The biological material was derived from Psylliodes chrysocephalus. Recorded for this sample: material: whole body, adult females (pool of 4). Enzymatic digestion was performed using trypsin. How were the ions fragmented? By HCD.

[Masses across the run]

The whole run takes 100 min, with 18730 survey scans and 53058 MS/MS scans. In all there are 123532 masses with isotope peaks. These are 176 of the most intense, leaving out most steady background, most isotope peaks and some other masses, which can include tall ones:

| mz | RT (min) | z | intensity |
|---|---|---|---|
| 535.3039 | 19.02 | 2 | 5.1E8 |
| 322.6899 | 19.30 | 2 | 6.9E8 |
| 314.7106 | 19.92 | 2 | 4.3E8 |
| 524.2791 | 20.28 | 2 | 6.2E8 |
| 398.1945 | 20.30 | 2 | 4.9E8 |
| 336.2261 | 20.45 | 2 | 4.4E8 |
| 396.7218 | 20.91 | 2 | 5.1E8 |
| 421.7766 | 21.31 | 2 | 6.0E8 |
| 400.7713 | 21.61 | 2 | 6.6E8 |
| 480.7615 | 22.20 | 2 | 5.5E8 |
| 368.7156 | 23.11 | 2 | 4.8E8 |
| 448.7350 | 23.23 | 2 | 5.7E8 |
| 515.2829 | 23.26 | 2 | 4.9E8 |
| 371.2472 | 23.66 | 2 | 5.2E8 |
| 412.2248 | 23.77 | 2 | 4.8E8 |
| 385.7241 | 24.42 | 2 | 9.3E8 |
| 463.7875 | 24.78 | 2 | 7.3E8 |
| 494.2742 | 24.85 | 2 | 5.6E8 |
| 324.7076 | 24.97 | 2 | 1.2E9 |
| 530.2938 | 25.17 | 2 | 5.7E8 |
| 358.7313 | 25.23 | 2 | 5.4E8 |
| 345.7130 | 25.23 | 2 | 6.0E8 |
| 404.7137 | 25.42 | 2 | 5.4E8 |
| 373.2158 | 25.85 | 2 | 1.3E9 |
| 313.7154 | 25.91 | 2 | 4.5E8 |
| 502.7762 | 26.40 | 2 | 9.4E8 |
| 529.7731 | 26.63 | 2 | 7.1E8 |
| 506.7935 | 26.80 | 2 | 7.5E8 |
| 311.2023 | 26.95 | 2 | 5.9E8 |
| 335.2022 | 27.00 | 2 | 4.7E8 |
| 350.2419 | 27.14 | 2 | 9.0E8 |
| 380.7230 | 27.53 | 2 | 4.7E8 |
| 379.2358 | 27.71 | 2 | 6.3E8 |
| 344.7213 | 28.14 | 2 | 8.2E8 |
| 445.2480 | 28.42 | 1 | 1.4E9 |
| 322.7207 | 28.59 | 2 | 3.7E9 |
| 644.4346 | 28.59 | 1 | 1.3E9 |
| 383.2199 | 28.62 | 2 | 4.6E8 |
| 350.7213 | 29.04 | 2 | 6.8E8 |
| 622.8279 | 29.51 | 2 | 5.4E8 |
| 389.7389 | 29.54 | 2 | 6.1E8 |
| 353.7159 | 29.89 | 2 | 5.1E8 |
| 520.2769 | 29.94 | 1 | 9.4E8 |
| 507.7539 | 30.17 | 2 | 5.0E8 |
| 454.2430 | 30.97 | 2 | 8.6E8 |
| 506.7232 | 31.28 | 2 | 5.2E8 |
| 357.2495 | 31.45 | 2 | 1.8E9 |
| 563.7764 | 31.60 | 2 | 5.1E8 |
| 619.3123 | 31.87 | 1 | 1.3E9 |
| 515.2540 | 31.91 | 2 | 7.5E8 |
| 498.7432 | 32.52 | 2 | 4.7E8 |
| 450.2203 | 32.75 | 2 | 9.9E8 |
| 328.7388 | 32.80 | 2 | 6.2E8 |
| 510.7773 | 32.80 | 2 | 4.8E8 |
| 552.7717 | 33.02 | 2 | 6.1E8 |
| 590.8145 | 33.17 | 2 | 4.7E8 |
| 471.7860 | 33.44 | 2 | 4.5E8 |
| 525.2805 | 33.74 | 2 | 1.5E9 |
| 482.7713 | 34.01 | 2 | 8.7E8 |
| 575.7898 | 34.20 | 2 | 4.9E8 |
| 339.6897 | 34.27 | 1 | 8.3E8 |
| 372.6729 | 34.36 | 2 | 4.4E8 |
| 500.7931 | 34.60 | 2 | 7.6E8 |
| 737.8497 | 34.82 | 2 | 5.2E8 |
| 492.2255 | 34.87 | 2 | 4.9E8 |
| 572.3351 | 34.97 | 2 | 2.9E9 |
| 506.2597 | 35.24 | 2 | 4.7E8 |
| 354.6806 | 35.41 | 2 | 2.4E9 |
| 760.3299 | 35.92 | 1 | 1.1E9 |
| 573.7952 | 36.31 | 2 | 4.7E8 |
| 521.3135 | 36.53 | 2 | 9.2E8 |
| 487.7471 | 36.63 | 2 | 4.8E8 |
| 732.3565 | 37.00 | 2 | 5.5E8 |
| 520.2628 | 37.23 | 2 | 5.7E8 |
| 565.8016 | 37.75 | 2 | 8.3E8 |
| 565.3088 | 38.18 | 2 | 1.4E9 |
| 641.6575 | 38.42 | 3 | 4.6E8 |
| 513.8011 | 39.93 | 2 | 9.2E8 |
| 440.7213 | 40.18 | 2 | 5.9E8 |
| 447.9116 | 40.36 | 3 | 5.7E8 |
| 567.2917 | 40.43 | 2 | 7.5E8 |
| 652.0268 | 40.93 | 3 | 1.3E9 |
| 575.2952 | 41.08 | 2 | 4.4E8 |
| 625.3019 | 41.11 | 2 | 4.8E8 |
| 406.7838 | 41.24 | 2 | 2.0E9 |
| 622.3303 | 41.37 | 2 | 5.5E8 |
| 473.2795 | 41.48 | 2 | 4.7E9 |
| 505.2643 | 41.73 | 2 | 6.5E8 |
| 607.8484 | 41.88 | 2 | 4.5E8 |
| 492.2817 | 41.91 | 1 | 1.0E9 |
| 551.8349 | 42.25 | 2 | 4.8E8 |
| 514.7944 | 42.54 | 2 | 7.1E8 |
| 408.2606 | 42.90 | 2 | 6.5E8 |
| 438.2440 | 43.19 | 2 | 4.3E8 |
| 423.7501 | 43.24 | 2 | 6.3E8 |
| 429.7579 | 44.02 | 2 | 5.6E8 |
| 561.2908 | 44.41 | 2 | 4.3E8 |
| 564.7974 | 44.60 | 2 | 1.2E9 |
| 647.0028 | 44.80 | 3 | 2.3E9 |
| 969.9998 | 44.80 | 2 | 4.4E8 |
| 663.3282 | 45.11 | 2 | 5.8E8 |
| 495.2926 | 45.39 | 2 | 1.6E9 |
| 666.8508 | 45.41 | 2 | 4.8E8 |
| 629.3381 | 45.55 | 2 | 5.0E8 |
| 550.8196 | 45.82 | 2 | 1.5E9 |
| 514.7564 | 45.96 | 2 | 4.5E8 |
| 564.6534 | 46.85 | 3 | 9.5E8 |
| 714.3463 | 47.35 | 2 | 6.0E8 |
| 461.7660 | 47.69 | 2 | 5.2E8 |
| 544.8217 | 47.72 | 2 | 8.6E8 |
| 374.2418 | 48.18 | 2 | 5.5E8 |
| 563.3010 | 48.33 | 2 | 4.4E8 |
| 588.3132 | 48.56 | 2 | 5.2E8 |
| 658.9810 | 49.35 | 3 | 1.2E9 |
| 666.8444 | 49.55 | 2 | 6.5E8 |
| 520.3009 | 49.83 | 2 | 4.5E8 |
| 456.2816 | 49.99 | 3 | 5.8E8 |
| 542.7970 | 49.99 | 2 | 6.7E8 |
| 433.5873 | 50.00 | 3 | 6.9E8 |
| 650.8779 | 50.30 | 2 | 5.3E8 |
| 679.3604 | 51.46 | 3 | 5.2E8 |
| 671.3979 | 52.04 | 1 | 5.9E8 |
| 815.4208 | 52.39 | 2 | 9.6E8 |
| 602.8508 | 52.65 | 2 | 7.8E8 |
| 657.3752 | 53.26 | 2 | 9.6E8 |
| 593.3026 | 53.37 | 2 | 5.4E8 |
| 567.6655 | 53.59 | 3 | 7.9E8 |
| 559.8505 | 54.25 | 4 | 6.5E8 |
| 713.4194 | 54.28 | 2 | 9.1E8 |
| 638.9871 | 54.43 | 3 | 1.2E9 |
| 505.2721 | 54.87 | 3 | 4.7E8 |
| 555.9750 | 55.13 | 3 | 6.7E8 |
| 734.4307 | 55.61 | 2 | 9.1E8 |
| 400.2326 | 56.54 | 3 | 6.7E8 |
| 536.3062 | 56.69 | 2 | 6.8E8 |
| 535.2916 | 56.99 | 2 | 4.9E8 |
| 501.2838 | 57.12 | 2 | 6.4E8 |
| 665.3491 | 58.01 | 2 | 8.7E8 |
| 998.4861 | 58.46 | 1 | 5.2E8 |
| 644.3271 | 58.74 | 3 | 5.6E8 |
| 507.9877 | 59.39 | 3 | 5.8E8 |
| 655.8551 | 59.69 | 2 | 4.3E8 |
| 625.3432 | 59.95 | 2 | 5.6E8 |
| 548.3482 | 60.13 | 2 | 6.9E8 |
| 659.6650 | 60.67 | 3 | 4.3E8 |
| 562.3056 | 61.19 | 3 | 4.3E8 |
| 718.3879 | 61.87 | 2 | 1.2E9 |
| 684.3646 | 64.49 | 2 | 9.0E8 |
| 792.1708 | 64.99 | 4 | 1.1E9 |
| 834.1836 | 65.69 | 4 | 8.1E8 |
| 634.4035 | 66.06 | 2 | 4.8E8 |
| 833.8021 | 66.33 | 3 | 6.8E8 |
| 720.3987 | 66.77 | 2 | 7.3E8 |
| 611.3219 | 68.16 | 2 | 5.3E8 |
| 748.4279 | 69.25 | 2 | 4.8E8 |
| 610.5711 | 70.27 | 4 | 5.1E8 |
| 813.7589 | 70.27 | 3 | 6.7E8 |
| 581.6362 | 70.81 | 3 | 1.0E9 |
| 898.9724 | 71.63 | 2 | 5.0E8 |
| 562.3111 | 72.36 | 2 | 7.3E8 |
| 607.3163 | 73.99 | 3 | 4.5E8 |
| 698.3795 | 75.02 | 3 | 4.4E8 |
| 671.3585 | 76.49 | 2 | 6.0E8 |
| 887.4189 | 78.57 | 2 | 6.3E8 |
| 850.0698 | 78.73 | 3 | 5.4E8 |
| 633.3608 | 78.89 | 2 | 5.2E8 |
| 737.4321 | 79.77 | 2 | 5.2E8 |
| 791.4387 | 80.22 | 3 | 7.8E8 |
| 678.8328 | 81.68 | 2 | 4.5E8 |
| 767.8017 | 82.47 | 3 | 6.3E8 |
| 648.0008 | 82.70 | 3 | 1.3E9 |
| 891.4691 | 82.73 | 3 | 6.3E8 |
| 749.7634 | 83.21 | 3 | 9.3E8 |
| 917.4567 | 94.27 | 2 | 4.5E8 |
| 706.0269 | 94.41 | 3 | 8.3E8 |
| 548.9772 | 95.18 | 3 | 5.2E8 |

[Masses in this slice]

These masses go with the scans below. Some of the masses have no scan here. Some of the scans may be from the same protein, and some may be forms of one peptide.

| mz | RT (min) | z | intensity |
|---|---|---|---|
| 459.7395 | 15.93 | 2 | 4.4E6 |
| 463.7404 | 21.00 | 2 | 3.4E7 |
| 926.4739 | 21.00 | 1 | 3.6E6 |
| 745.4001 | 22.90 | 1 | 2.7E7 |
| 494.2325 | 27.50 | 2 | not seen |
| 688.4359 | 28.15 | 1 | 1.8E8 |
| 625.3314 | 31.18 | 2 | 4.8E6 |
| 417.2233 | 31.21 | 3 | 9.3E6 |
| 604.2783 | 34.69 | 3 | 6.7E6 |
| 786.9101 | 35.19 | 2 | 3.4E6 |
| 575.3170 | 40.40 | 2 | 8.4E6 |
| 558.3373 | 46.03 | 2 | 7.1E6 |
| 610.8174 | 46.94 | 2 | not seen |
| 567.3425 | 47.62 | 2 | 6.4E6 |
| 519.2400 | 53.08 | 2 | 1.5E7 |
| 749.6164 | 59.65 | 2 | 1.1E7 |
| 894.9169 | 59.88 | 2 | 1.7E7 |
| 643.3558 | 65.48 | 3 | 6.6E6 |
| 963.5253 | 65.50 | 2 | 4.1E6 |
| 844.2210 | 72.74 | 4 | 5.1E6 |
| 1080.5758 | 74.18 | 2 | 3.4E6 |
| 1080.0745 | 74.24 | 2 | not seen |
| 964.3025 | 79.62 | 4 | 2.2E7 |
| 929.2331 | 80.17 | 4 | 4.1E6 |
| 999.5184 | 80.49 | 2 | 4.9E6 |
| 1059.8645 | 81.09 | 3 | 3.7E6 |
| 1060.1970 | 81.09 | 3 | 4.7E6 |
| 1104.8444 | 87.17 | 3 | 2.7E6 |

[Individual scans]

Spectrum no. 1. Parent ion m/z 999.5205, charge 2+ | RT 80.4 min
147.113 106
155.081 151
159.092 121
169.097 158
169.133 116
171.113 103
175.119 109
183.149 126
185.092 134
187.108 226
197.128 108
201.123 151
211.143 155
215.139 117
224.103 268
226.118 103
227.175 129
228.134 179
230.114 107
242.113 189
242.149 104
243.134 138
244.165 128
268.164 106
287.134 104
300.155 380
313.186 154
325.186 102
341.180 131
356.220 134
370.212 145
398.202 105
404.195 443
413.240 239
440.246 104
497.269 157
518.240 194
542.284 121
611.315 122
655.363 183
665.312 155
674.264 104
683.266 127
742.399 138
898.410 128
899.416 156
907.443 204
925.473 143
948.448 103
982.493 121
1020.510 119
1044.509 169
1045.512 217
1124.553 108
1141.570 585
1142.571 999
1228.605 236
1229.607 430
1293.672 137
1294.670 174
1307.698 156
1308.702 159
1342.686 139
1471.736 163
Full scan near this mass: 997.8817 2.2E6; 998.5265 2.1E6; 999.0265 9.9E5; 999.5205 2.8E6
Annotation:
147.113 → y1
244.165 → y2
1044.509 → y9
1141.570 → y10
1228.605 → y11
300.155 → b3
413.240 → b4
655.363 → b6
1124.553 → y10-NH3
159.092 → immonium W
1045.512 → y9 isotope
1142.571 → y10 isotope
1229.607 → y11 isotope
Proposed peptide: GELLLELSPPPGWSFEPK via the M+2 peak
Est. probability: 0.80
Not ruled out: none in contention
From: Nodal modulator 1 (PSYICH_LOCUS4463, A0A9P0GB56), if the peptide is right

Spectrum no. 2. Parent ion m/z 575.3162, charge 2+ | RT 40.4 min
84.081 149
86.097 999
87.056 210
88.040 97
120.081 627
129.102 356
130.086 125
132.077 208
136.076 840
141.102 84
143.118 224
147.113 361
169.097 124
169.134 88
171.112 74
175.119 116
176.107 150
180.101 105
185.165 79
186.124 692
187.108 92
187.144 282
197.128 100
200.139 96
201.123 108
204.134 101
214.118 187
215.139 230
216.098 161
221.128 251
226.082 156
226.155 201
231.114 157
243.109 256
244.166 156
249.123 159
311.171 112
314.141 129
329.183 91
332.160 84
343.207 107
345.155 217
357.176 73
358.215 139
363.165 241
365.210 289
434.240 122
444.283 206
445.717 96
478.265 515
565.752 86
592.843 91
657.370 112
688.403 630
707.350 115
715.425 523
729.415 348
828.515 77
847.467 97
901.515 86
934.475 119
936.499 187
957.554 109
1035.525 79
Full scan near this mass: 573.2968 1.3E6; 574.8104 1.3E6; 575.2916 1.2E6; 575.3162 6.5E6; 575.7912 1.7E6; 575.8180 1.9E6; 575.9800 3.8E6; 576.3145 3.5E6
Annotation:
147.113 → y1
478.265 → y4
688.403 → y6
901.515 → y8
249.123 → b2
363.165 → b3
129.102 → y1-H2O
130.086 → y1-NH3
200.139 → y2-H2O
201.123 → y2-NH3
231.114 → b2-H2O
345.155 → b3-H2O
221.128 → a2
311.171 → NVP internal
332.160 → PYA internal
84.081 → immonium K-NH3
86.097 → immonium L/I
87.056 → immonium N
120.081 → immonium F
136.076 → immonium Y
Proposed peptide: FTNVPLPYAK
Est. probability: 0.98
Not ruled out: none in contention
From: Nodal modulator 1 (PSYICH_LOCUS4463, A0A9P0GB56)

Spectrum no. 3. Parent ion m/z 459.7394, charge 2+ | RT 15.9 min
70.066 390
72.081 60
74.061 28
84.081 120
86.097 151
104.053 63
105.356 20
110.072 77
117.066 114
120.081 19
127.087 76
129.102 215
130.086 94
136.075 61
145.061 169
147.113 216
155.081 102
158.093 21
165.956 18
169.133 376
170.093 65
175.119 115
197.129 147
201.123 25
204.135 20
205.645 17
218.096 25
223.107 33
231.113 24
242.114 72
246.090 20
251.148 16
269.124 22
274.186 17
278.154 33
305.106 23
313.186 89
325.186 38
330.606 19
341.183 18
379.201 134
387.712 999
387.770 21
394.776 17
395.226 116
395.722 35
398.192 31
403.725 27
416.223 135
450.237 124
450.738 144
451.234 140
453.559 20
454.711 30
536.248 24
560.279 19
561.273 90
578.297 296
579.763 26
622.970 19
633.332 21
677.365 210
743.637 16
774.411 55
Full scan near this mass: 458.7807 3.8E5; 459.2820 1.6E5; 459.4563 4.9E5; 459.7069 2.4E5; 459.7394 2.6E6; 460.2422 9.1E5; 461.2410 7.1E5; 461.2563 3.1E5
Annotation:
147.113 → y1
278.154 → y2
379.201 → y3
450.237 → y4
578.297 → y5
677.365 → y6
774.411 → y7
387.712 → y7++
416.223 → y8++
145.061 → b2
242.114 → b3
341.183 → b4
129.102 → y1-H2O
130.086 → y1-NH3
561.273 → y5-NH3
117.066 → a2
313.186 → a4
450.738 → parent-H2O++
127.087 → GP-CO internal
155.081 → GP internal
169.133 → PV-CO internal
197.129 → PV internal
325.186 → PVQ internal
70.066 → immonium P
72.081 → immonium V
74.061 → immonium T
84.081 → immonium K-NH3
104.053 → immonium M
Proposed peptide: SGPVQATMK
Est. probability: 0.99
Not ruled out: none in contention
From: SMB domain-containing protein (PSYICH_LOCUS1891, A0A9P0CIX3)

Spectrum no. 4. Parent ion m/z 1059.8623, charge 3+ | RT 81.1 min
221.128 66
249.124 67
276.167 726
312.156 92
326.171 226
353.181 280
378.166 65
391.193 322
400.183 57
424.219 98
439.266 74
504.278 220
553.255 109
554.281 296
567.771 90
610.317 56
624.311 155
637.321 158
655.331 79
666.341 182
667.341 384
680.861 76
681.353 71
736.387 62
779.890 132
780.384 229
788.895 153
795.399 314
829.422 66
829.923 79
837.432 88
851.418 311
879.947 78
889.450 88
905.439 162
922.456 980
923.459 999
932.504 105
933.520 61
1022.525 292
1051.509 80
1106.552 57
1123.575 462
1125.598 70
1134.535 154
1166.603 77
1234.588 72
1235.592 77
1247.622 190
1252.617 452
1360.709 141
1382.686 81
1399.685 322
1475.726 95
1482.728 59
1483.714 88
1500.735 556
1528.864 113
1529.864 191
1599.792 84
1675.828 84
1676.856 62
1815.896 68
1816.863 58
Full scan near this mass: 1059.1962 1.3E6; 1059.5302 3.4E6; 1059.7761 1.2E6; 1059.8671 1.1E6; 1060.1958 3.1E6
Annotation:
637.321 → y10++
1475.726 → y12
788.895 → y13++
504.278 → b4
667.341 → b5
779.890 → y13-H2O++
780.384 → y13-NH3++
Proposed peptide: VEKFYAFWGQDLDTTTTPLEC[Carbamidomethyl]GRVWR via the M+2 peak
Est. probability: 0.60
Not ruled out: none in contention
From: Pyruvate dehydrogenase phosphatase regulatory subunit, mitochondrial (PSYICH_LOCUS2631, A0A9P0CGL9), if the peptide is right

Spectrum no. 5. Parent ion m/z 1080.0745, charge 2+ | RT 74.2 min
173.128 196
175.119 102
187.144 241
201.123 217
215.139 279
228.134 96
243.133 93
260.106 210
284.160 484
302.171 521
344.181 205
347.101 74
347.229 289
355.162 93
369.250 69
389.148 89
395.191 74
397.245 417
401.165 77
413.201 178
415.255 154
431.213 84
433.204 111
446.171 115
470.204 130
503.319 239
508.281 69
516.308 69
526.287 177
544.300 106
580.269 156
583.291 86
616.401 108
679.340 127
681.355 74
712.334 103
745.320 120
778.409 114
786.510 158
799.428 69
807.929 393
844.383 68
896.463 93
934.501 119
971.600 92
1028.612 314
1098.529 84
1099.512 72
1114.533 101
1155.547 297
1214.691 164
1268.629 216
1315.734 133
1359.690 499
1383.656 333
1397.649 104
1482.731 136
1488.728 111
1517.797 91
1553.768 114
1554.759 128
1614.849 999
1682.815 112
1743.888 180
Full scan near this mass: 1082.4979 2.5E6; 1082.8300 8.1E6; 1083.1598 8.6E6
Annotation:
347.229 → y3
503.319 → y5
616.401 → y6
786.510 → y8
1028.612 → y11
1214.691 → y12
1315.734 → y13
1517.797 → y15
1614.849 → y16
807.929 → y16++
1743.888 → y17
201.123 → b2
302.171 → b3
415.255 → b4
544.300 → b5
284.160 → b3-H2O
397.245 → b4-H2O
526.287 → b5-H2O
173.128 → a2
187.144 → IT-CO internal
215.139 → IT internal
243.133 → IE internal
344.181 → TIE internal
401.165 → PSDT internal
Proposed peptide: SITIEPSDTWGGQGLLGVSIK via the M+1 peak
Est. probability: 0.99
Not ruled out: none in contention
From: PDZ GRASP-type domain-containing protein (PSYICH_LOCUS8439, A0A9P0CYC2)

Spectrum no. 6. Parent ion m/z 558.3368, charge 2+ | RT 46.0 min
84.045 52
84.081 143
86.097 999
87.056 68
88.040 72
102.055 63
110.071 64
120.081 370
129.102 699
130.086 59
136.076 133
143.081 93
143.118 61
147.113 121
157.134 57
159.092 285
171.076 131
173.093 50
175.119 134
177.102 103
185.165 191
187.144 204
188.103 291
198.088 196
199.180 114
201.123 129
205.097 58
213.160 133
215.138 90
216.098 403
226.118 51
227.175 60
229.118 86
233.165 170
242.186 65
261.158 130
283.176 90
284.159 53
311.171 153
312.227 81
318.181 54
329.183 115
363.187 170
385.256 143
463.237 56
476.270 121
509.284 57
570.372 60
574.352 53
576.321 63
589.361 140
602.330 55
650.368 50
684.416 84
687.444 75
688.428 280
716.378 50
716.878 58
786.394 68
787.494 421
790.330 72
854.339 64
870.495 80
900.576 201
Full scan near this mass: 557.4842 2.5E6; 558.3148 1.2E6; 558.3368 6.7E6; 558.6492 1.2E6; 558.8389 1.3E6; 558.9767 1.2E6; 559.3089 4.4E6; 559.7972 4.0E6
Annotation:
147.113 → y1
363.187 → y3
476.270 → y4
589.361 → y5
688.428 → y6
787.494 → y7
900.576 → y8
216.098 → b2
329.183 → b3
129.102 → y1-H2O
130.086 → y1-NH3
198.088 → b2-H2O
311.171 → b3-H2O
87.056 → a1
188.103 → a2
185.165 → IV-CO internal
187.144 → TI-CO internal
199.180 → LL-CO internal
201.123 → LS internal
213.160 → IV internal
215.138 → TI internal
227.175 → LL internal
312.227 → IVV internal
84.045 → immonium E-H2O
84.081 → immonium K-NH3
86.097 → immonium L/I
102.055 → immonium E
Proposed peptide: NTIVVLLSEK
Est. probability: 0.99
Not ruled out: none in contention
From: Nodal modulator 1 (PSYICH_LOCUS4463, A0A9P0GB56)
Likely interfering peptide: LKVEWFWNGKPLR [z=3] - y1 175.119, b2 242.186, y3 385.256, y5 570.372, y6 684.416, y7 870.495

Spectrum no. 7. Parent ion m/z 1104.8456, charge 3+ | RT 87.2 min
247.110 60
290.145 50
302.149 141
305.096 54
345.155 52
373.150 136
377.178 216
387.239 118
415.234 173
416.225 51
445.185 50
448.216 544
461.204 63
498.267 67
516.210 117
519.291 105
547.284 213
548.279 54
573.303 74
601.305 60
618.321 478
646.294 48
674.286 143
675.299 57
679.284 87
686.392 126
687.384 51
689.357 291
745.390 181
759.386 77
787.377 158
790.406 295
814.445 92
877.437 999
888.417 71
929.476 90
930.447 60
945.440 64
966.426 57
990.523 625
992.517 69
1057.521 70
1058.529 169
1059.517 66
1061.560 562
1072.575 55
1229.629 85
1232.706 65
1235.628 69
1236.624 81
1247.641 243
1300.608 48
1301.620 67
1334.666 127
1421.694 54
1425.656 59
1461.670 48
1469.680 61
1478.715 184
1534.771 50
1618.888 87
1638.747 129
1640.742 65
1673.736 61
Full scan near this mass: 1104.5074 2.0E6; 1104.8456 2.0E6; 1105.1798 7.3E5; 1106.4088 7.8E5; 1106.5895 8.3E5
Annotation:
290.145 → y2
377.178 → y3
448.216 → y4
547.284 → y5
618.321 → y6
689.357 → y7
790.406 → y8
877.437 → y9
990.523 → y10
1061.560 → y11
1247.641 → y12
1334.666 → y13
1421.694 → y14
1478.715 → y15
1638.747 → y16
1469.680 → y28++
373.150 → b3
674.286 → b6
787.377 → b7
888.417 → b8
945.440 → b9
1058.529 → b10
1301.620 → b12
1229.629 → y12-H2O
345.155 → a3
646.294 → a6
759.386 → a7
302.149 → PGF internal
415.234 → PGFI internal
573.303 → PGFITG internal
Proposed peptide: DAWPGFITGIQDQGWC[Carbamidomethyl]GSSWAISTAAVASDR via the M+2 peak
Est. probability: 0.95
Not ruled out: none in contention
From: SMB domain-containing protein (PSYICH_LOCUS1891, A0A9P0CIX3)

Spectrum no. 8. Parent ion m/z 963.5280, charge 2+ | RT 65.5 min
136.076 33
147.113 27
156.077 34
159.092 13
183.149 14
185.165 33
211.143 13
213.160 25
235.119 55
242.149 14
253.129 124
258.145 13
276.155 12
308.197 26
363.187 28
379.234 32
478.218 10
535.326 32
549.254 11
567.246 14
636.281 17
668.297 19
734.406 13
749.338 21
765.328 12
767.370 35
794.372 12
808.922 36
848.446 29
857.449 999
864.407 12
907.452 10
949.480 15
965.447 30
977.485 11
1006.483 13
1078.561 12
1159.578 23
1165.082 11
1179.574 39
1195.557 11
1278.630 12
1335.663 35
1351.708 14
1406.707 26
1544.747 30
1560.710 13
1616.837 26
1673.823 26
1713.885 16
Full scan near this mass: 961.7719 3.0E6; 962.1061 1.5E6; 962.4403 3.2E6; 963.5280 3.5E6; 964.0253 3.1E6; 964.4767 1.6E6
Annotation:
147.113 → y1
276.155 → y2
363.187 → y3
478.218 → y4
549.254 → y5
636.281 → y6
765.328 → y7
864.407 → y8
965.447 → y9
1179.574 → y11
1278.630 → y12
1335.663 → y13
1406.707 → y14
1616.837 → y16
808.922 → y16++
1713.885 → y17
857.449 → y17++
213.160 → b2
258.145 → y2-H2O
848.446 → y17-H2O++
185.165 → a2
183.149 → IP-CO internal
211.143 → IP internal
242.149 → LAG internal
308.197 → IPP internal
379.234 → PPLA internal
535.326 → PPLAGV internal
Proposed peptide: VIPPLAGVTITVESADSEK
Est. probability: 0.99
Not ruled out: none in contention
From: Nodal modulator 1 (PSYICH_LOCUS4463, A0A9P0GB56)

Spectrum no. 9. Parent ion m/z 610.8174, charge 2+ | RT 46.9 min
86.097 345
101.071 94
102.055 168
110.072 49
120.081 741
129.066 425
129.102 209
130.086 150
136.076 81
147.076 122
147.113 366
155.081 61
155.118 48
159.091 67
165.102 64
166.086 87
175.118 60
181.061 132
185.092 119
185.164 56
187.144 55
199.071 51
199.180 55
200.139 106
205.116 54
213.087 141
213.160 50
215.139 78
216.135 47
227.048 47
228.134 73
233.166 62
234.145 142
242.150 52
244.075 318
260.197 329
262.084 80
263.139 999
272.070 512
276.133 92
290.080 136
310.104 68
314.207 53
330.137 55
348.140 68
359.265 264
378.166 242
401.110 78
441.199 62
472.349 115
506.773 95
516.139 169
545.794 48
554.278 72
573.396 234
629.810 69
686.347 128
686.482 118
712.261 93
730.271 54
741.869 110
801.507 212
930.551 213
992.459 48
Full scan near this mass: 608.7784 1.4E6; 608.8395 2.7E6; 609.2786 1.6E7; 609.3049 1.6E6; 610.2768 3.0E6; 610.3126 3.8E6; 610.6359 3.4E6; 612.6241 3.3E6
Annotation:
147.113 → y1
260.197 → y2
359.265 → y3
472.349 → y4
573.396 → y5
686.482 → y6
801.507 → y7
930.551 → y8
545.794 → y9++
290.080 → b2
129.102 → y1-H2O
130.086 → y1-NH3
272.070 → b2-H2O
401.110 → b3-H2O
516.139 → b4-H2O
730.271 → b6-H2O
102.055 → a1
262.084 → a2
314.207 → TIV internal
86.097 → immonium L/I
Proposed peptide: EC[Carbamidomethyl]EDLTIVLK via the M+1 peak
Est. probability: 0.99
Not ruled out: none in contention
From: Nodal modulator 1 (PSYICH_LOCUS4463, A0A9P0GB56)

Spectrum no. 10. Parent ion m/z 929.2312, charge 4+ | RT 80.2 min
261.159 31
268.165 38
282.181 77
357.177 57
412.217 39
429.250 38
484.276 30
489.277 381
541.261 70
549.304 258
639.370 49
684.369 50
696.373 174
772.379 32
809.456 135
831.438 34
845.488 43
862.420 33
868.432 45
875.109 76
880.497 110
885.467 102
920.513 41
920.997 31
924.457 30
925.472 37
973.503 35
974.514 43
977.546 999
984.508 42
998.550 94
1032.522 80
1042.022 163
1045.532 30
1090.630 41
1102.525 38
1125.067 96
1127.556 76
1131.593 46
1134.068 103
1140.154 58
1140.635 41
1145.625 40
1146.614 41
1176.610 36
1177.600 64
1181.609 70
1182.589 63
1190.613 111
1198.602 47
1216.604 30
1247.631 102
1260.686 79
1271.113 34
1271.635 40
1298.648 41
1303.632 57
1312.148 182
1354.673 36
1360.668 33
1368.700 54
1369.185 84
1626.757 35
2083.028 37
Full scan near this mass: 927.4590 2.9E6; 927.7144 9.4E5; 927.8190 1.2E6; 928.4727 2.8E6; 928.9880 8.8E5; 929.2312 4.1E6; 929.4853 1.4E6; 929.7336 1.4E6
Annotation:
549.304 → y5
696.373 → y6
809.456 → y7
880.497 → y8
977.546 → y9
489.277 → y9++
1090.630 → y10
772.379 → b7
885.467 → b8
998.550 → b9
1145.625 → b10
984.508 → b17++
2083.028 → b18
1042.022 → b18++
1134.068 → b20++
1190.613 → b21++
1247.631 → b22++
1312.148 → b23++
875.109 → b23+++
1368.700 → b24++
920.997 → y17-H2O++
868.432 → b8-NH3
1125.067 → b20-H2O++
1181.609 → b21-H2O++
1303.632 → b23-NH3++
261.159 → LF internal
282.181 → LPA internal
357.177 → ENL internal
412.217 → PSLN internal
429.250 → PAIF internal
541.261 → PSLNE internal
Proposed peptide: LKAESENLLFDETNIHIDPSLNELPAIFPSAFK via the M+1 peak
Est. probability: 0.90
Not ruled out: none in contention
From: Nodal modulator 1 (PSYICH_LOCUS4463, A0A9P0GB56)

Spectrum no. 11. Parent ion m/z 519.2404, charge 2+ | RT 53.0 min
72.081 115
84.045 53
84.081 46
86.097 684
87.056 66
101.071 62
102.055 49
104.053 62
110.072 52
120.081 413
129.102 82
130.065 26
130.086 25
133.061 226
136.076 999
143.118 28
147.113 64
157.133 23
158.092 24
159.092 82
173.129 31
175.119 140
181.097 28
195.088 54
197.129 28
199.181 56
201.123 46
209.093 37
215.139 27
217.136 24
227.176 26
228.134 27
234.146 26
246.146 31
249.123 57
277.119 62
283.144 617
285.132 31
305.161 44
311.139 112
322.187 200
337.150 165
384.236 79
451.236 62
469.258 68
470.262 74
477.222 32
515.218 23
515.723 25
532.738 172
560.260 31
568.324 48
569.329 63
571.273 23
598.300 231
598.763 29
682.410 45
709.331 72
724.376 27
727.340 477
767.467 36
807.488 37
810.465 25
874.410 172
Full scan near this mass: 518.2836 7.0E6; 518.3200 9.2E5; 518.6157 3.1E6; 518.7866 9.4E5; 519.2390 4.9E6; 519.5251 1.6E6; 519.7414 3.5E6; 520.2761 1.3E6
Annotation:
175.119 → y1
322.187 → y2
598.300 → y4
727.340 → y5
874.410 → y6
311.139 → b2
158.092 → y1-NH3
305.161 → y2-NH3
709.331 → y5-H2O
283.144 → a2
249.123 → FE-CO internal
277.119 → FE internal
84.045 → immonium E-H2O
102.055 → immonium E
120.081 → immonium F
136.076 → immonium Y
Proposed peptide: YFEFEFR
Est. probability: 0.99
Not ruled out: none in contention
From: Nodal modulator 1 (PSYICH_LOCUS4463, A0A9P0GB56)

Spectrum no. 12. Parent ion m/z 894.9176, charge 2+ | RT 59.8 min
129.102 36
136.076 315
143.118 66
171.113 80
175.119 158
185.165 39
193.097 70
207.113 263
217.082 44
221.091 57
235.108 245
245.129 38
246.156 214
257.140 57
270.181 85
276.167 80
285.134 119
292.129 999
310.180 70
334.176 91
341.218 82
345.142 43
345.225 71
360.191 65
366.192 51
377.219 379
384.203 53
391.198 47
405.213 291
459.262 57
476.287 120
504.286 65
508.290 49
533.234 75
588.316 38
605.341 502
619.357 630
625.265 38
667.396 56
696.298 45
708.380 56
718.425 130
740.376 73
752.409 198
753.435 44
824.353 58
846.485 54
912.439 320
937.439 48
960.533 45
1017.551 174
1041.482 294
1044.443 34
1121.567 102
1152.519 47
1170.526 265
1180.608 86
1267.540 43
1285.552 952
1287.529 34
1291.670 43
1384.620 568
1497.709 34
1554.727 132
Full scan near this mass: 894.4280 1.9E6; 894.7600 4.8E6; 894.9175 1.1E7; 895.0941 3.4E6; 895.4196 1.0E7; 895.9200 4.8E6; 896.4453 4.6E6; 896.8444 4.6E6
Annotation:
175.119 → y1
246.156 → y2
345.225 → y3
508.290 → y4
605.341 → y5
752.409 → y6
912.439 → y7
1041.482 → y8
1170.526 → y9
1285.552 → y10
1384.620 → y11
1497.709 → y12
1554.727 → y13
235.108 → b2
292.129 → b3
405.213 → b4
504.286 → b5
588.316 → y5-NH3
1152.519 → y9-H2O
1267.540 → y10-H2O
207.113 → a2
377.219 → a4
476.287 → a5
143.118 → GL-CO internal
171.113 → GL internal
193.097 → YG-CO internal
221.091 → YG internal
245.129 → FP internal
270.181 → GLV internal
334.176 → YGL internal
360.191 → PYV internal
136.076 → immonium Y
Proposed peptide: AYGLVDEEC[Carbamidomethyl]FPYVAR
Est. probability: 0.99
Not ruled out: none in contention
From: SMB domain-containing protein (PSYICH_LOCUS1891, A0A9P0CIX3)

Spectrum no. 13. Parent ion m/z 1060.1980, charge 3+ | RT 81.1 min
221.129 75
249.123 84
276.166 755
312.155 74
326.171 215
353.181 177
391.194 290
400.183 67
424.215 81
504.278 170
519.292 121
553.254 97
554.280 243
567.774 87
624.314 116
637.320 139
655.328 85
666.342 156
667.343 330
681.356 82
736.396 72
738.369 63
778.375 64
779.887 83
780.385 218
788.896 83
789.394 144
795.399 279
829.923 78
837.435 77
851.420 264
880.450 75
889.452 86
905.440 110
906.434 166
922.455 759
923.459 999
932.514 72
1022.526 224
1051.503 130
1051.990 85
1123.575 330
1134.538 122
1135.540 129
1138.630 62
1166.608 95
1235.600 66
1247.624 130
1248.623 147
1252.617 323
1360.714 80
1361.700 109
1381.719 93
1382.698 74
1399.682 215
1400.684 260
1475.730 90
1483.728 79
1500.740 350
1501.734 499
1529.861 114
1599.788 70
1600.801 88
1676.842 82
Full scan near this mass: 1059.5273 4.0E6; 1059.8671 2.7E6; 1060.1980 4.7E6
Annotation:
637.320 → y10++
1475.730 → y12
788.896 → y13++
504.278 → b4
667.343 → b5
738.369 → b6
779.887 → y13-H2O++
780.385 → y13-NH3++
789.394 → y13++ isotope
Proposed peptide: VEKFYAFWGQDLDTTTTPLEC[Carbamidomethyl]GRVWR via the M+3 peak
Est. probability: 0.60
Not ruled out: none in contention
From: Pyruvate dehydrogenase phosphatase regulatory subunit, mitochondrial (PSYICH_LOCUS2631, A0A9P0CGL9), if the peptide is right

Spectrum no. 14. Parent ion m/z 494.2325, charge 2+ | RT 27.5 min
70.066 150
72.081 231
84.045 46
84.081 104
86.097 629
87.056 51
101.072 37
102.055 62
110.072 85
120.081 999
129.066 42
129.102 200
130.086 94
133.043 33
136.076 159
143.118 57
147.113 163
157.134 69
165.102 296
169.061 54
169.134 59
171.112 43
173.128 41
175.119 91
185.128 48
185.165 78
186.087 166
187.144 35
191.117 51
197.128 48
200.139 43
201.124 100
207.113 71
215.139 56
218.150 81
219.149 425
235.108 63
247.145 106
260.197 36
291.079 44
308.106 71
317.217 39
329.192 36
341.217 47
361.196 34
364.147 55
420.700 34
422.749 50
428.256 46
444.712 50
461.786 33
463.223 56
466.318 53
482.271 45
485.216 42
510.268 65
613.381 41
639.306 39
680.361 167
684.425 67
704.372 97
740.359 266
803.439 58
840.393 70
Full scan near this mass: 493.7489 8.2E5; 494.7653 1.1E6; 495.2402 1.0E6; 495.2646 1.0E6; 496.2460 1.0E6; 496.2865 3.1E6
Annotation:
147.113 → y1
218.150 → y2
317.217 → y3
680.361 → y6
840.393 → y7
420.700 → y7++
308.106 → b2
129.102 → y1-H2O
130.086 → y1-NH3
200.139 → y2-H2O
201.124 → y2-NH3
72.081 → immonium V
84.045 → immonium E-H2O
84.081 → immonium K-NH3
102.055 → immonium E
120.081 → immonium F
133.043 → immonium C(cam)
Proposed peptide: FC[Carbamidomethyl]SFEVAK
Est. probability: 0.99
Not ruled out: none in contention
From: PDZ GRASP-type domain-containing protein (PSYICH_LOCUS8439, A0A9P0CYC2)

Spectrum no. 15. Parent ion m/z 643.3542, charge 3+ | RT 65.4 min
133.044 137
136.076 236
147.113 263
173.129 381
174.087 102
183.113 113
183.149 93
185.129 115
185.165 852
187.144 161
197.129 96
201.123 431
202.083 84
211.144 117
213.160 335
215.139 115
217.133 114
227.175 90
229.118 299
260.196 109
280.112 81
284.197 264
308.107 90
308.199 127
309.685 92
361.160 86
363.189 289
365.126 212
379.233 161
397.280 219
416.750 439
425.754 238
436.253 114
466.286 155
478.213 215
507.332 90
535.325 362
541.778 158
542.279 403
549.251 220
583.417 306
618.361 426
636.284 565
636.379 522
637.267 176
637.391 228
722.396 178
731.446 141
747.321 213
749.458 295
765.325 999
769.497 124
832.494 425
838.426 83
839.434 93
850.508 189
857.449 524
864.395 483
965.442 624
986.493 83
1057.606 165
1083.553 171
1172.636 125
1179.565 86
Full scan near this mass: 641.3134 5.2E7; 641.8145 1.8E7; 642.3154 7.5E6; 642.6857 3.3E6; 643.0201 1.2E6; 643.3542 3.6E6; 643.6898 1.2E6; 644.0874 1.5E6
Annotation:
147.113 → y1
363.189 → y3
478.213 → y4
549.251 → y5
636.284 → y6
765.325 → y7
864.395 → y8
965.442 → y9
1179.565 → y11
857.449 → y17++
213.160 → b2
747.321 → y7-H2O
185.165 → a2
308.199 → IPP internal
379.233 → PPLA internal
436.253 → PPLAG internal
535.325 → PPLAGV internal
Proposed peptide: VIPPLAGVTITVESADSEK via the M+2 peak
Est. probability: 0.99
Not ruled out: none in contention
From: Nodal modulator 1 (PSYICH_LOCUS4463, A0A9P0GB56)

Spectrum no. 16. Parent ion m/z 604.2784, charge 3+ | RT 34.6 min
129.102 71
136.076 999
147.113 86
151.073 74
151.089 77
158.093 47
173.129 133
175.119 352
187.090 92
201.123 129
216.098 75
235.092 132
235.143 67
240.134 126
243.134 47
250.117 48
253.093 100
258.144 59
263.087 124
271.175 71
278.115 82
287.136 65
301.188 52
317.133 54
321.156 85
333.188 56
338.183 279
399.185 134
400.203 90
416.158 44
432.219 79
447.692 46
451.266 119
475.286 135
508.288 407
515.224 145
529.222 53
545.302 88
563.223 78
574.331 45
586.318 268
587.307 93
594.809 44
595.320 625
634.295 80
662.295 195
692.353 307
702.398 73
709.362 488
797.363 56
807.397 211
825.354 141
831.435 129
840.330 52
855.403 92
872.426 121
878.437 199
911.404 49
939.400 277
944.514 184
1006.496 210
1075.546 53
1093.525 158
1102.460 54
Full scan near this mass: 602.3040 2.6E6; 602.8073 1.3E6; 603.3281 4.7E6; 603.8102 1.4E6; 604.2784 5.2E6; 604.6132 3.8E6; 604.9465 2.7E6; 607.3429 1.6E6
Annotation:
175.119 → y1
338.183 → y2
451.266 → y3
508.288 → y4
595.320 → y5
709.362 → y6
872.426 → y7
515.224 → b4
662.295 → b5
825.354 → b6
939.400 → b7
1102.460 → b8
158.093 → y1-NH3
321.156 → y2-NH3
855.403 → y7-NH3
235.143 → a2
634.295 → a5
797.363 → a6
911.404 → a7
240.134 → SGI-H2O internal
250.117 → YN-CO internal
253.093 → HD internal
258.144 → SGI internal
278.115 → YN internal
416.158 → YHD internal
563.223 → YHDF internal
136.076 → immonium Y
Proposed peptide: VYHDFYNYNSGIYR
Est. probability: 0.99
Not ruled out: none in contention
From: SMB domain-containing protein (PSYICH_LOCUS1891, A0A9P0CIX3)

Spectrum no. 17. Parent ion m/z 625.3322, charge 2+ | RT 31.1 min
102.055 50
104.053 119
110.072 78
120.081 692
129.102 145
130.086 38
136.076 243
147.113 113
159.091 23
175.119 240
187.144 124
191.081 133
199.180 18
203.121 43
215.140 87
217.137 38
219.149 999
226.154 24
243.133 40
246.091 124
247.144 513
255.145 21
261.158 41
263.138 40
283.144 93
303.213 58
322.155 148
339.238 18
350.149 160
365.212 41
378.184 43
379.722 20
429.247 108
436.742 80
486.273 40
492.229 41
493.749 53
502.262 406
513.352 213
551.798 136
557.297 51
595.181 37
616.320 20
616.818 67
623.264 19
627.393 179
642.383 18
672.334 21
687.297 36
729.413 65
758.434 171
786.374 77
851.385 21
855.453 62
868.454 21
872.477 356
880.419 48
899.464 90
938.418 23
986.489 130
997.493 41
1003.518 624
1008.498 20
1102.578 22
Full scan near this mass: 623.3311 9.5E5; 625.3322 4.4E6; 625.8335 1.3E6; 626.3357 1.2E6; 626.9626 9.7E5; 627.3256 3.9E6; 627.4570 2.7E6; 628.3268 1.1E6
Annotation:
175.119 → y1
303.213 → y2
513.352 → y4
627.393 → y5
758.434 → y6
379.722 → y6++
872.477 → y7
436.742 → y7++
1003.518 → y8
502.262 → y8++
1102.578 → y9
551.798 → y9++
247.144 → b2
378.184 → b3
492.229 → b4
623.264 → b5
855.453 → y7-NH3
986.489 → y8-NH3
493.749 → y8-NH3++
219.149 → a2
616.320 → parent-H2O++
616.818 → parent-NH3++
246.091 → MN internal
339.238 → PIK internal
104.053 → immonium M
120.081 → immonium F
Proposed peptide: FVMNMNPIKR
Est. probability: 0.99
Not ruled out: none in contention
From: SMB domain-containing protein (PSYICH_LOCUS1891, A0A9P0CIX3)

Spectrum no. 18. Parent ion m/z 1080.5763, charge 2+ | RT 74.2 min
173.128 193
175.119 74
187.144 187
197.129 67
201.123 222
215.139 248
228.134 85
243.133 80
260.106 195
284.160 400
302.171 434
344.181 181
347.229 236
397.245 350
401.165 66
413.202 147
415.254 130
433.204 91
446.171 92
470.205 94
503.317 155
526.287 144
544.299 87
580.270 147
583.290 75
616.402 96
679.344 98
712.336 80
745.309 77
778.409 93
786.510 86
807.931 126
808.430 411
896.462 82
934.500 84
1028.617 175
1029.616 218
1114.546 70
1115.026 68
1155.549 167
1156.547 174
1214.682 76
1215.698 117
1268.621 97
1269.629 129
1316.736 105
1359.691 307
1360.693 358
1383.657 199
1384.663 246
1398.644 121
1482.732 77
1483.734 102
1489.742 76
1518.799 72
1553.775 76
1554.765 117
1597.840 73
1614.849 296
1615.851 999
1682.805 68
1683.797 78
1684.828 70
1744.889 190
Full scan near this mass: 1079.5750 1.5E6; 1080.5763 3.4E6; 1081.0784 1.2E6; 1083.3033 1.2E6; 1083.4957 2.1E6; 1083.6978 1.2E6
Annotation:
347.229 → y3
503.317 → y5
616.402 → y6
786.510 → y8
1028.617 → y11
1214.682 → y12
1614.849 → y16
807.931 → y16++
201.123 → b2
302.171 → b3
415.254 → b4
544.299 → b5
1597.840 → y16-NH3
284.160 → b3-H2O
397.245 → b4-H2O
526.287 → b5-H2O
173.128 → a2
344.181 → TIE internal
401.165 → PSDT internal
808.430 → y16++ isotope
1029.616 → y11 isotope
1615.851 → y16 isotope
Proposed peptide: SITIEPSDTWGGQGLLGVSIK via the M+2 peak
Est. probability: 0.99
Not ruled out: none in contention
From: PDZ GRASP-type domain-containing protein (PSYICH_LOCUS8439, A0A9P0CYC2)

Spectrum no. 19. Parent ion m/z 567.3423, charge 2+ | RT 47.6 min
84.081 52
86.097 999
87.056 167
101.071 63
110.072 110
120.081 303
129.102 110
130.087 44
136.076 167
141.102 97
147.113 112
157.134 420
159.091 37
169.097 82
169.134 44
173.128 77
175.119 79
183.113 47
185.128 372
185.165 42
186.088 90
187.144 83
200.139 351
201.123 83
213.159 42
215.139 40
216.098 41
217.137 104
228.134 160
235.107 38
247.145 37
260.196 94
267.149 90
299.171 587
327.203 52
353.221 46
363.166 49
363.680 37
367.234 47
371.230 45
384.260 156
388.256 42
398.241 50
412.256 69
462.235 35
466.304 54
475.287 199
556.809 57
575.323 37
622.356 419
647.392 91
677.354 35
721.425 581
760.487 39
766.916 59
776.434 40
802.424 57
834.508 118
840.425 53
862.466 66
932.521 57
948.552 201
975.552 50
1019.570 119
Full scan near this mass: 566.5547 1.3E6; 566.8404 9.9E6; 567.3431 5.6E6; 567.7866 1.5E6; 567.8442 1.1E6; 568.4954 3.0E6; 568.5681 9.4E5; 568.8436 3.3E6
Annotation:
147.113 → y1
260.196 → y2
388.256 → y3
475.287 → y4
622.356 → y5
721.425 → y6
834.508 → y7
948.552 → y8
185.128 → b2
299.171 → b3
412.256 → b4
129.102 → y1-H2O
130.087 → y1-NH3
371.230 → y3-NH3
157.134 → a2
384.260 → a4
185.165 → IV-CO internal
186.088 → AN internal
200.139 → NI-CO internal
213.159 → IV internal
216.098 → SQ internal
228.134 → NI internal
235.107 → FS internal
247.145 → VF internal
327.203 → NIV internal
363.166 → FSQ internal
398.241 → ANIV internal
462.235 → VFSQ internal
84.081 → immonium K-NH3
86.097 → immonium L/I
87.056 → immonium N
101.071 → immonium Q
120.081 → immonium F
Proposed peptide: LANIVFSQLK via the M+1 peak
Est. probability: 0.99
Not ruled out: none in contention
From: Nodal modulator 1 (PSYICH_LOCUS4463, A0A9P0GB56)

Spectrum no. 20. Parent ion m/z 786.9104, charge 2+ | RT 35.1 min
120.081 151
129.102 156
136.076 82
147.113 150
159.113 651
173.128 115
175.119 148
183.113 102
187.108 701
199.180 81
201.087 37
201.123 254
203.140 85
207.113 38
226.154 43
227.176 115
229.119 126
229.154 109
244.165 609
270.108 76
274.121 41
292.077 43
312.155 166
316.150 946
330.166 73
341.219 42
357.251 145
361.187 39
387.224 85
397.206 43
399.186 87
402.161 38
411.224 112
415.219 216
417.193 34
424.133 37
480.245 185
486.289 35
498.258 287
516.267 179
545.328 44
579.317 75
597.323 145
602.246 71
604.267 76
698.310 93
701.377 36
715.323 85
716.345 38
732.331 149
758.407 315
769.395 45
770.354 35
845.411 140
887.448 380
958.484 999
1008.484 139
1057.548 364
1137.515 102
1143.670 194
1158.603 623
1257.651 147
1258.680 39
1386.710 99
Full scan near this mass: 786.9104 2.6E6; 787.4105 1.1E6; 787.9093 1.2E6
Annotation:
147.113 → y1
244.165 → y2
357.251 → y3
486.289 → y4
701.377 → y6
758.407 → y7
887.448 → y8
958.484 → y9
1057.548 → y10
1158.603 → y11
1386.710 → y13
187.108 → b2
316.150 → b3
415.219 → b4
516.267 → b5
129.102 → y1-H2O
226.154 → y2-H2O
397.206 → b4-H2O
498.258 → b5-H2O
597.323 → b6-H2O
159.113 → a2
387.224 → a4
173.128 → VT-CO internal
183.113 → VT-H2O internal
201.123 → VT internal
229.119 → VE internal
312.155 → EVT-H2O internal
330.166 → EVT internal
402.161 → EGNT internal
Proposed peptide: SVEVTVAEGNTELPK
Est. probability: 0.99
Not ruled out: none in contention
From: Nodal modulator 1 (PSYICH_LOCUS4463, A0A9P0GB56)
Likely interfering peptide: EASFEYLQNEGER [z=2] - y1 175.119, b2 201.087, y5 604.267, y6 732.331, y7 845.411, y9 1137.515

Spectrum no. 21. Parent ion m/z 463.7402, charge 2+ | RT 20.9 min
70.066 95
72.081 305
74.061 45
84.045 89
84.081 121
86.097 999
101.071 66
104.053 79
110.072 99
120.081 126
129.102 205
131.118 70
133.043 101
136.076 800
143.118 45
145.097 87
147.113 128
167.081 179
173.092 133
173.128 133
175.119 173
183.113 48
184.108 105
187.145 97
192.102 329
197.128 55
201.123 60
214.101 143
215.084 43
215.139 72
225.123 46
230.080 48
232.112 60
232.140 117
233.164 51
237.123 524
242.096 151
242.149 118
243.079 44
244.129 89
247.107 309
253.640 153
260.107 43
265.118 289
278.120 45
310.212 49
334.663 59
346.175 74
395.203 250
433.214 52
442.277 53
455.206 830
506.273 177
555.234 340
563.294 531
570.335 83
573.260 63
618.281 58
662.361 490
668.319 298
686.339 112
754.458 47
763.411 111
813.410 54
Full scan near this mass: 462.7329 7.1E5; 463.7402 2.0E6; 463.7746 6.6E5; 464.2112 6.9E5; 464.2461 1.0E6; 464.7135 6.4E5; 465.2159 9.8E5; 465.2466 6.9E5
Annotation:
175.119 → y1
506.273 → y4
253.640 → y4++
563.294 → y5
662.361 → y6
763.411 → y7
265.118 → b2
247.107 → b2-H2O
346.175 → b3-H2O
237.123 → a2
70.066 → immonium P
72.081 → immonium V
74.061 → immonium T
136.076 → immonium Y
Proposed peptide: YTVGPAYR
Est. probability: 0.99
Not ruled out: none in contention
From: SMB domain-containing protein (PSYICH_LOCUS1891, A0A9P0CIX3)

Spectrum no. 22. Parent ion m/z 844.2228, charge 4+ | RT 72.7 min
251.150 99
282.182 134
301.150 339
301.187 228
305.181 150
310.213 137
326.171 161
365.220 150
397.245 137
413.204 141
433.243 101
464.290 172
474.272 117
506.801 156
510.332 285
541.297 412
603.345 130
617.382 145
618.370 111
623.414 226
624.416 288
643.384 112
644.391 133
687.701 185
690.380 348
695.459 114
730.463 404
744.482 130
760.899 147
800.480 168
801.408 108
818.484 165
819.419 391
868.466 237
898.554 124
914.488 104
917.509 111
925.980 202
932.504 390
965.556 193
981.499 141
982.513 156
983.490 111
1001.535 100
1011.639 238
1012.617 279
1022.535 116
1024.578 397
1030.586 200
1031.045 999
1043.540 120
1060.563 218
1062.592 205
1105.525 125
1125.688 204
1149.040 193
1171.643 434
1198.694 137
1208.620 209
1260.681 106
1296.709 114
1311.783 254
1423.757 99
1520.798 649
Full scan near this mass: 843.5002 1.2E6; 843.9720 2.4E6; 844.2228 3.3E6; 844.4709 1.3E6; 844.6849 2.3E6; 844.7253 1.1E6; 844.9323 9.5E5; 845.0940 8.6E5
Annotation:
305.181 → y3
433.243 → y4
603.345 → y6
690.380 → y7
819.419 → y8
932.504 → y9
1060.563 → y10
1260.681 → y12
1423.757 → y13
1520.798 → y14
760.899 → y14++
868.466 → y16++
925.980 → y17++
982.513 → y18++
1031.045 → y19++
687.701 → y19+++
1171.643 → y22++
1296.709 → y24++
1024.578 → y29+++
1062.592 → y30+++
301.150 → b3
917.509 → b9
1198.694 → b12
1311.783 → b13
801.408 → y8-H2O
914.488 → y9-H2O
1043.540 → y10-NH3
1022.535 → y19-NH3++
506.801 → b10-H2O++
251.150 → LH internal
282.182 → LPA internal
326.171 → PID internal
413.204 → PIDS internal
541.297 → PIDSK internal
617.382 → PGVLLH internal
Proposed peptide: SVNPGVLLHLPAIPIDSKPYSIQLESGLQGTK via the M+2 peak
Est. probability: 0.99
Not ruled out: none in contention
From: Nodal modulator 1 (PSYICH_LOCUS4463, A0A9P0GB56)

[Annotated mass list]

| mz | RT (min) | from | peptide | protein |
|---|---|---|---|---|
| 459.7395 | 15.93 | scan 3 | SGPVQATMK | SMB domain-containing protein (A0A9P0CIX3) |
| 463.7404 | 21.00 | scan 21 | YTVGPAYR | SMB domain-containing protein (A0A9P0CIX3) |
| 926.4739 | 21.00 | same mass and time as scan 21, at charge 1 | YTVGPAYR | SMB domain-containing protein (A0A9P0CIX3) |
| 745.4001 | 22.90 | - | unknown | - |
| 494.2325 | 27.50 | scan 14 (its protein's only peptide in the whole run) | FC[Carbamidomethyl]SFEVAK | PDZ GRASP-type domain-containing protein (A0A9P0CYC2) (rests on one peptide) |
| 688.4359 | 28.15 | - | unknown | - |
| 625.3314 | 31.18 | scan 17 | FVMNMNPIKR | SMB domain-containing protein (A0A9P0CIX3) |
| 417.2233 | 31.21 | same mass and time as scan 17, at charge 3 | FVMNMNPIKR | SMB domain-containing protein (A0A9P0CIX3) |
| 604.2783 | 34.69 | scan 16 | VYHDFYNYNSGIYR | SMB domain-containing protein (A0A9P0CIX3) |
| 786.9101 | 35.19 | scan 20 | SVEVTVAEGNTELPK | Nodal modulator 1 (A0A9P0GB56) |
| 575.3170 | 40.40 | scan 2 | FTNVPLPYAK | Nodal modulator 1 (A0A9P0GB56) |
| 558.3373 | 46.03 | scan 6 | NTIVVLLSEK | Nodal modulator 1 (A0A9P0GB56) |
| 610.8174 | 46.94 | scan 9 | EC[Carbamidomethyl]EDLTIVLK via the M+1 peak | Nodal modulator 1 (A0A9P0GB56) |
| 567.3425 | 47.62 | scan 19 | LANIVFSQLK via the M+1 peak | Nodal modulator 1 (A0A9P0GB56) |
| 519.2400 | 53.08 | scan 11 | YFEFEFR | Nodal modulator 1 (A0A9P0GB56) |
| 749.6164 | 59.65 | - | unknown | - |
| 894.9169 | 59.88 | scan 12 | AYGLVDEEC[Carbamidomethyl]FPYVAR | SMB domain-containing protein (A0A9P0CIX3) |
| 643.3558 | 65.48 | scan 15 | VIPPLAGVTITVESADSEK via the M+2 peak | Nodal modulator 1 (A0A9P0GB56) |
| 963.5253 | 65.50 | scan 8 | VIPPLAGVTITVESADSEK | Nodal modulator 1 (A0A9P0GB56) |
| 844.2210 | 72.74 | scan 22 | SVNPGVLLHLPAIPIDSKPYSIQLESGLQGTK via the M+2 peak | Nodal modulator 1 (A0A9P0GB56) |
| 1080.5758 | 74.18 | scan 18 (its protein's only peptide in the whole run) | SITIEPSDTWGGQGLLGVSIK via the M+2 peak | PDZ GRASP-type domain-containing protein (A0A9P0CYC2) (rests on one peptide) |
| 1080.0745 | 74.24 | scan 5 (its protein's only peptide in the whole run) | SITIEPSDTWGGQGLLGVSIK via the M+1 peak | PDZ GRASP-type domain-containing protein (A0A9P0CYC2) (rests on one peptide) |
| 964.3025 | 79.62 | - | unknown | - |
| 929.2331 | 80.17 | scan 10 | LKAESENLLFDETNIHIDPSLNELPAIFPSAFK via the M+1 peak | Nodal modulator 1 (A0A9P0GB56) |
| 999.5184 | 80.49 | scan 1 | GELLLELSPPPGWSFEPK via the M+2 peak (uncertain) | Nodal modulator 1 (A0A9P0GB56), if the peptide is right |
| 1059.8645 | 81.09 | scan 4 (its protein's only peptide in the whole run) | VEKFYAFWGQDLDTTTTPLEC[Carbamidomethyl]GRVWR via the M+2 peak (uncertain) | Pyruvate dehydrogenase phosphatase regulatory subunit, mitochondrial (A0A9P0CGL9), if the peptide is right (rests on one peptide) |
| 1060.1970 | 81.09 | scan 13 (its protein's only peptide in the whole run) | VEKFYAFWGQDLDTTTTPLEC[Carbamidomethyl]GRVWR via the M+3 peak (uncertain) | Pyruvate dehydrogenase phosphatase regulatory subunit, mitochondrial (A0A9P0CGL9), if the peptide is right (rests on one peptide) |
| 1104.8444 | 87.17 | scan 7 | DAWPGFITGIQDQGWC[Carbamidomethyl]GSSWAISTAAVASDR via the M+2 peak | SMB domain-containing protein (A0A9P0CIX3) |

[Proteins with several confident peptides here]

- Scans 2, 6, 8, 9, 10, 11, 15, 19, 20 and 22: 9 peptides of Nodal modulator 1 (PSYICH_LOCUS4463, A0A9P0GB56). These scans cover residues 183-197, 220-229, 321-330, 359-391, 466-475, 489-498, 726-744, 1022-1053 and 1067-1073 of its 1164 residues. Scan 1 may belong here too.
- Scans 3, 7, 12, 16, 17 and 21: 6 peptides of SMB domain-containing protein (PSYICH_LOCUS1891, A0A9P0CIX3). These scans cover residues 187-196, 211-241, 284-298, 326-333 and 347-369 of its 452 residues.
- Scans 5, 14 and 18: 2 peptides of PDZ GRASP-type domain-containing protein (PSYICH_LOCUS8439, A0A9P0CYC2). These scans cover residues 81-109 of its 411 residues.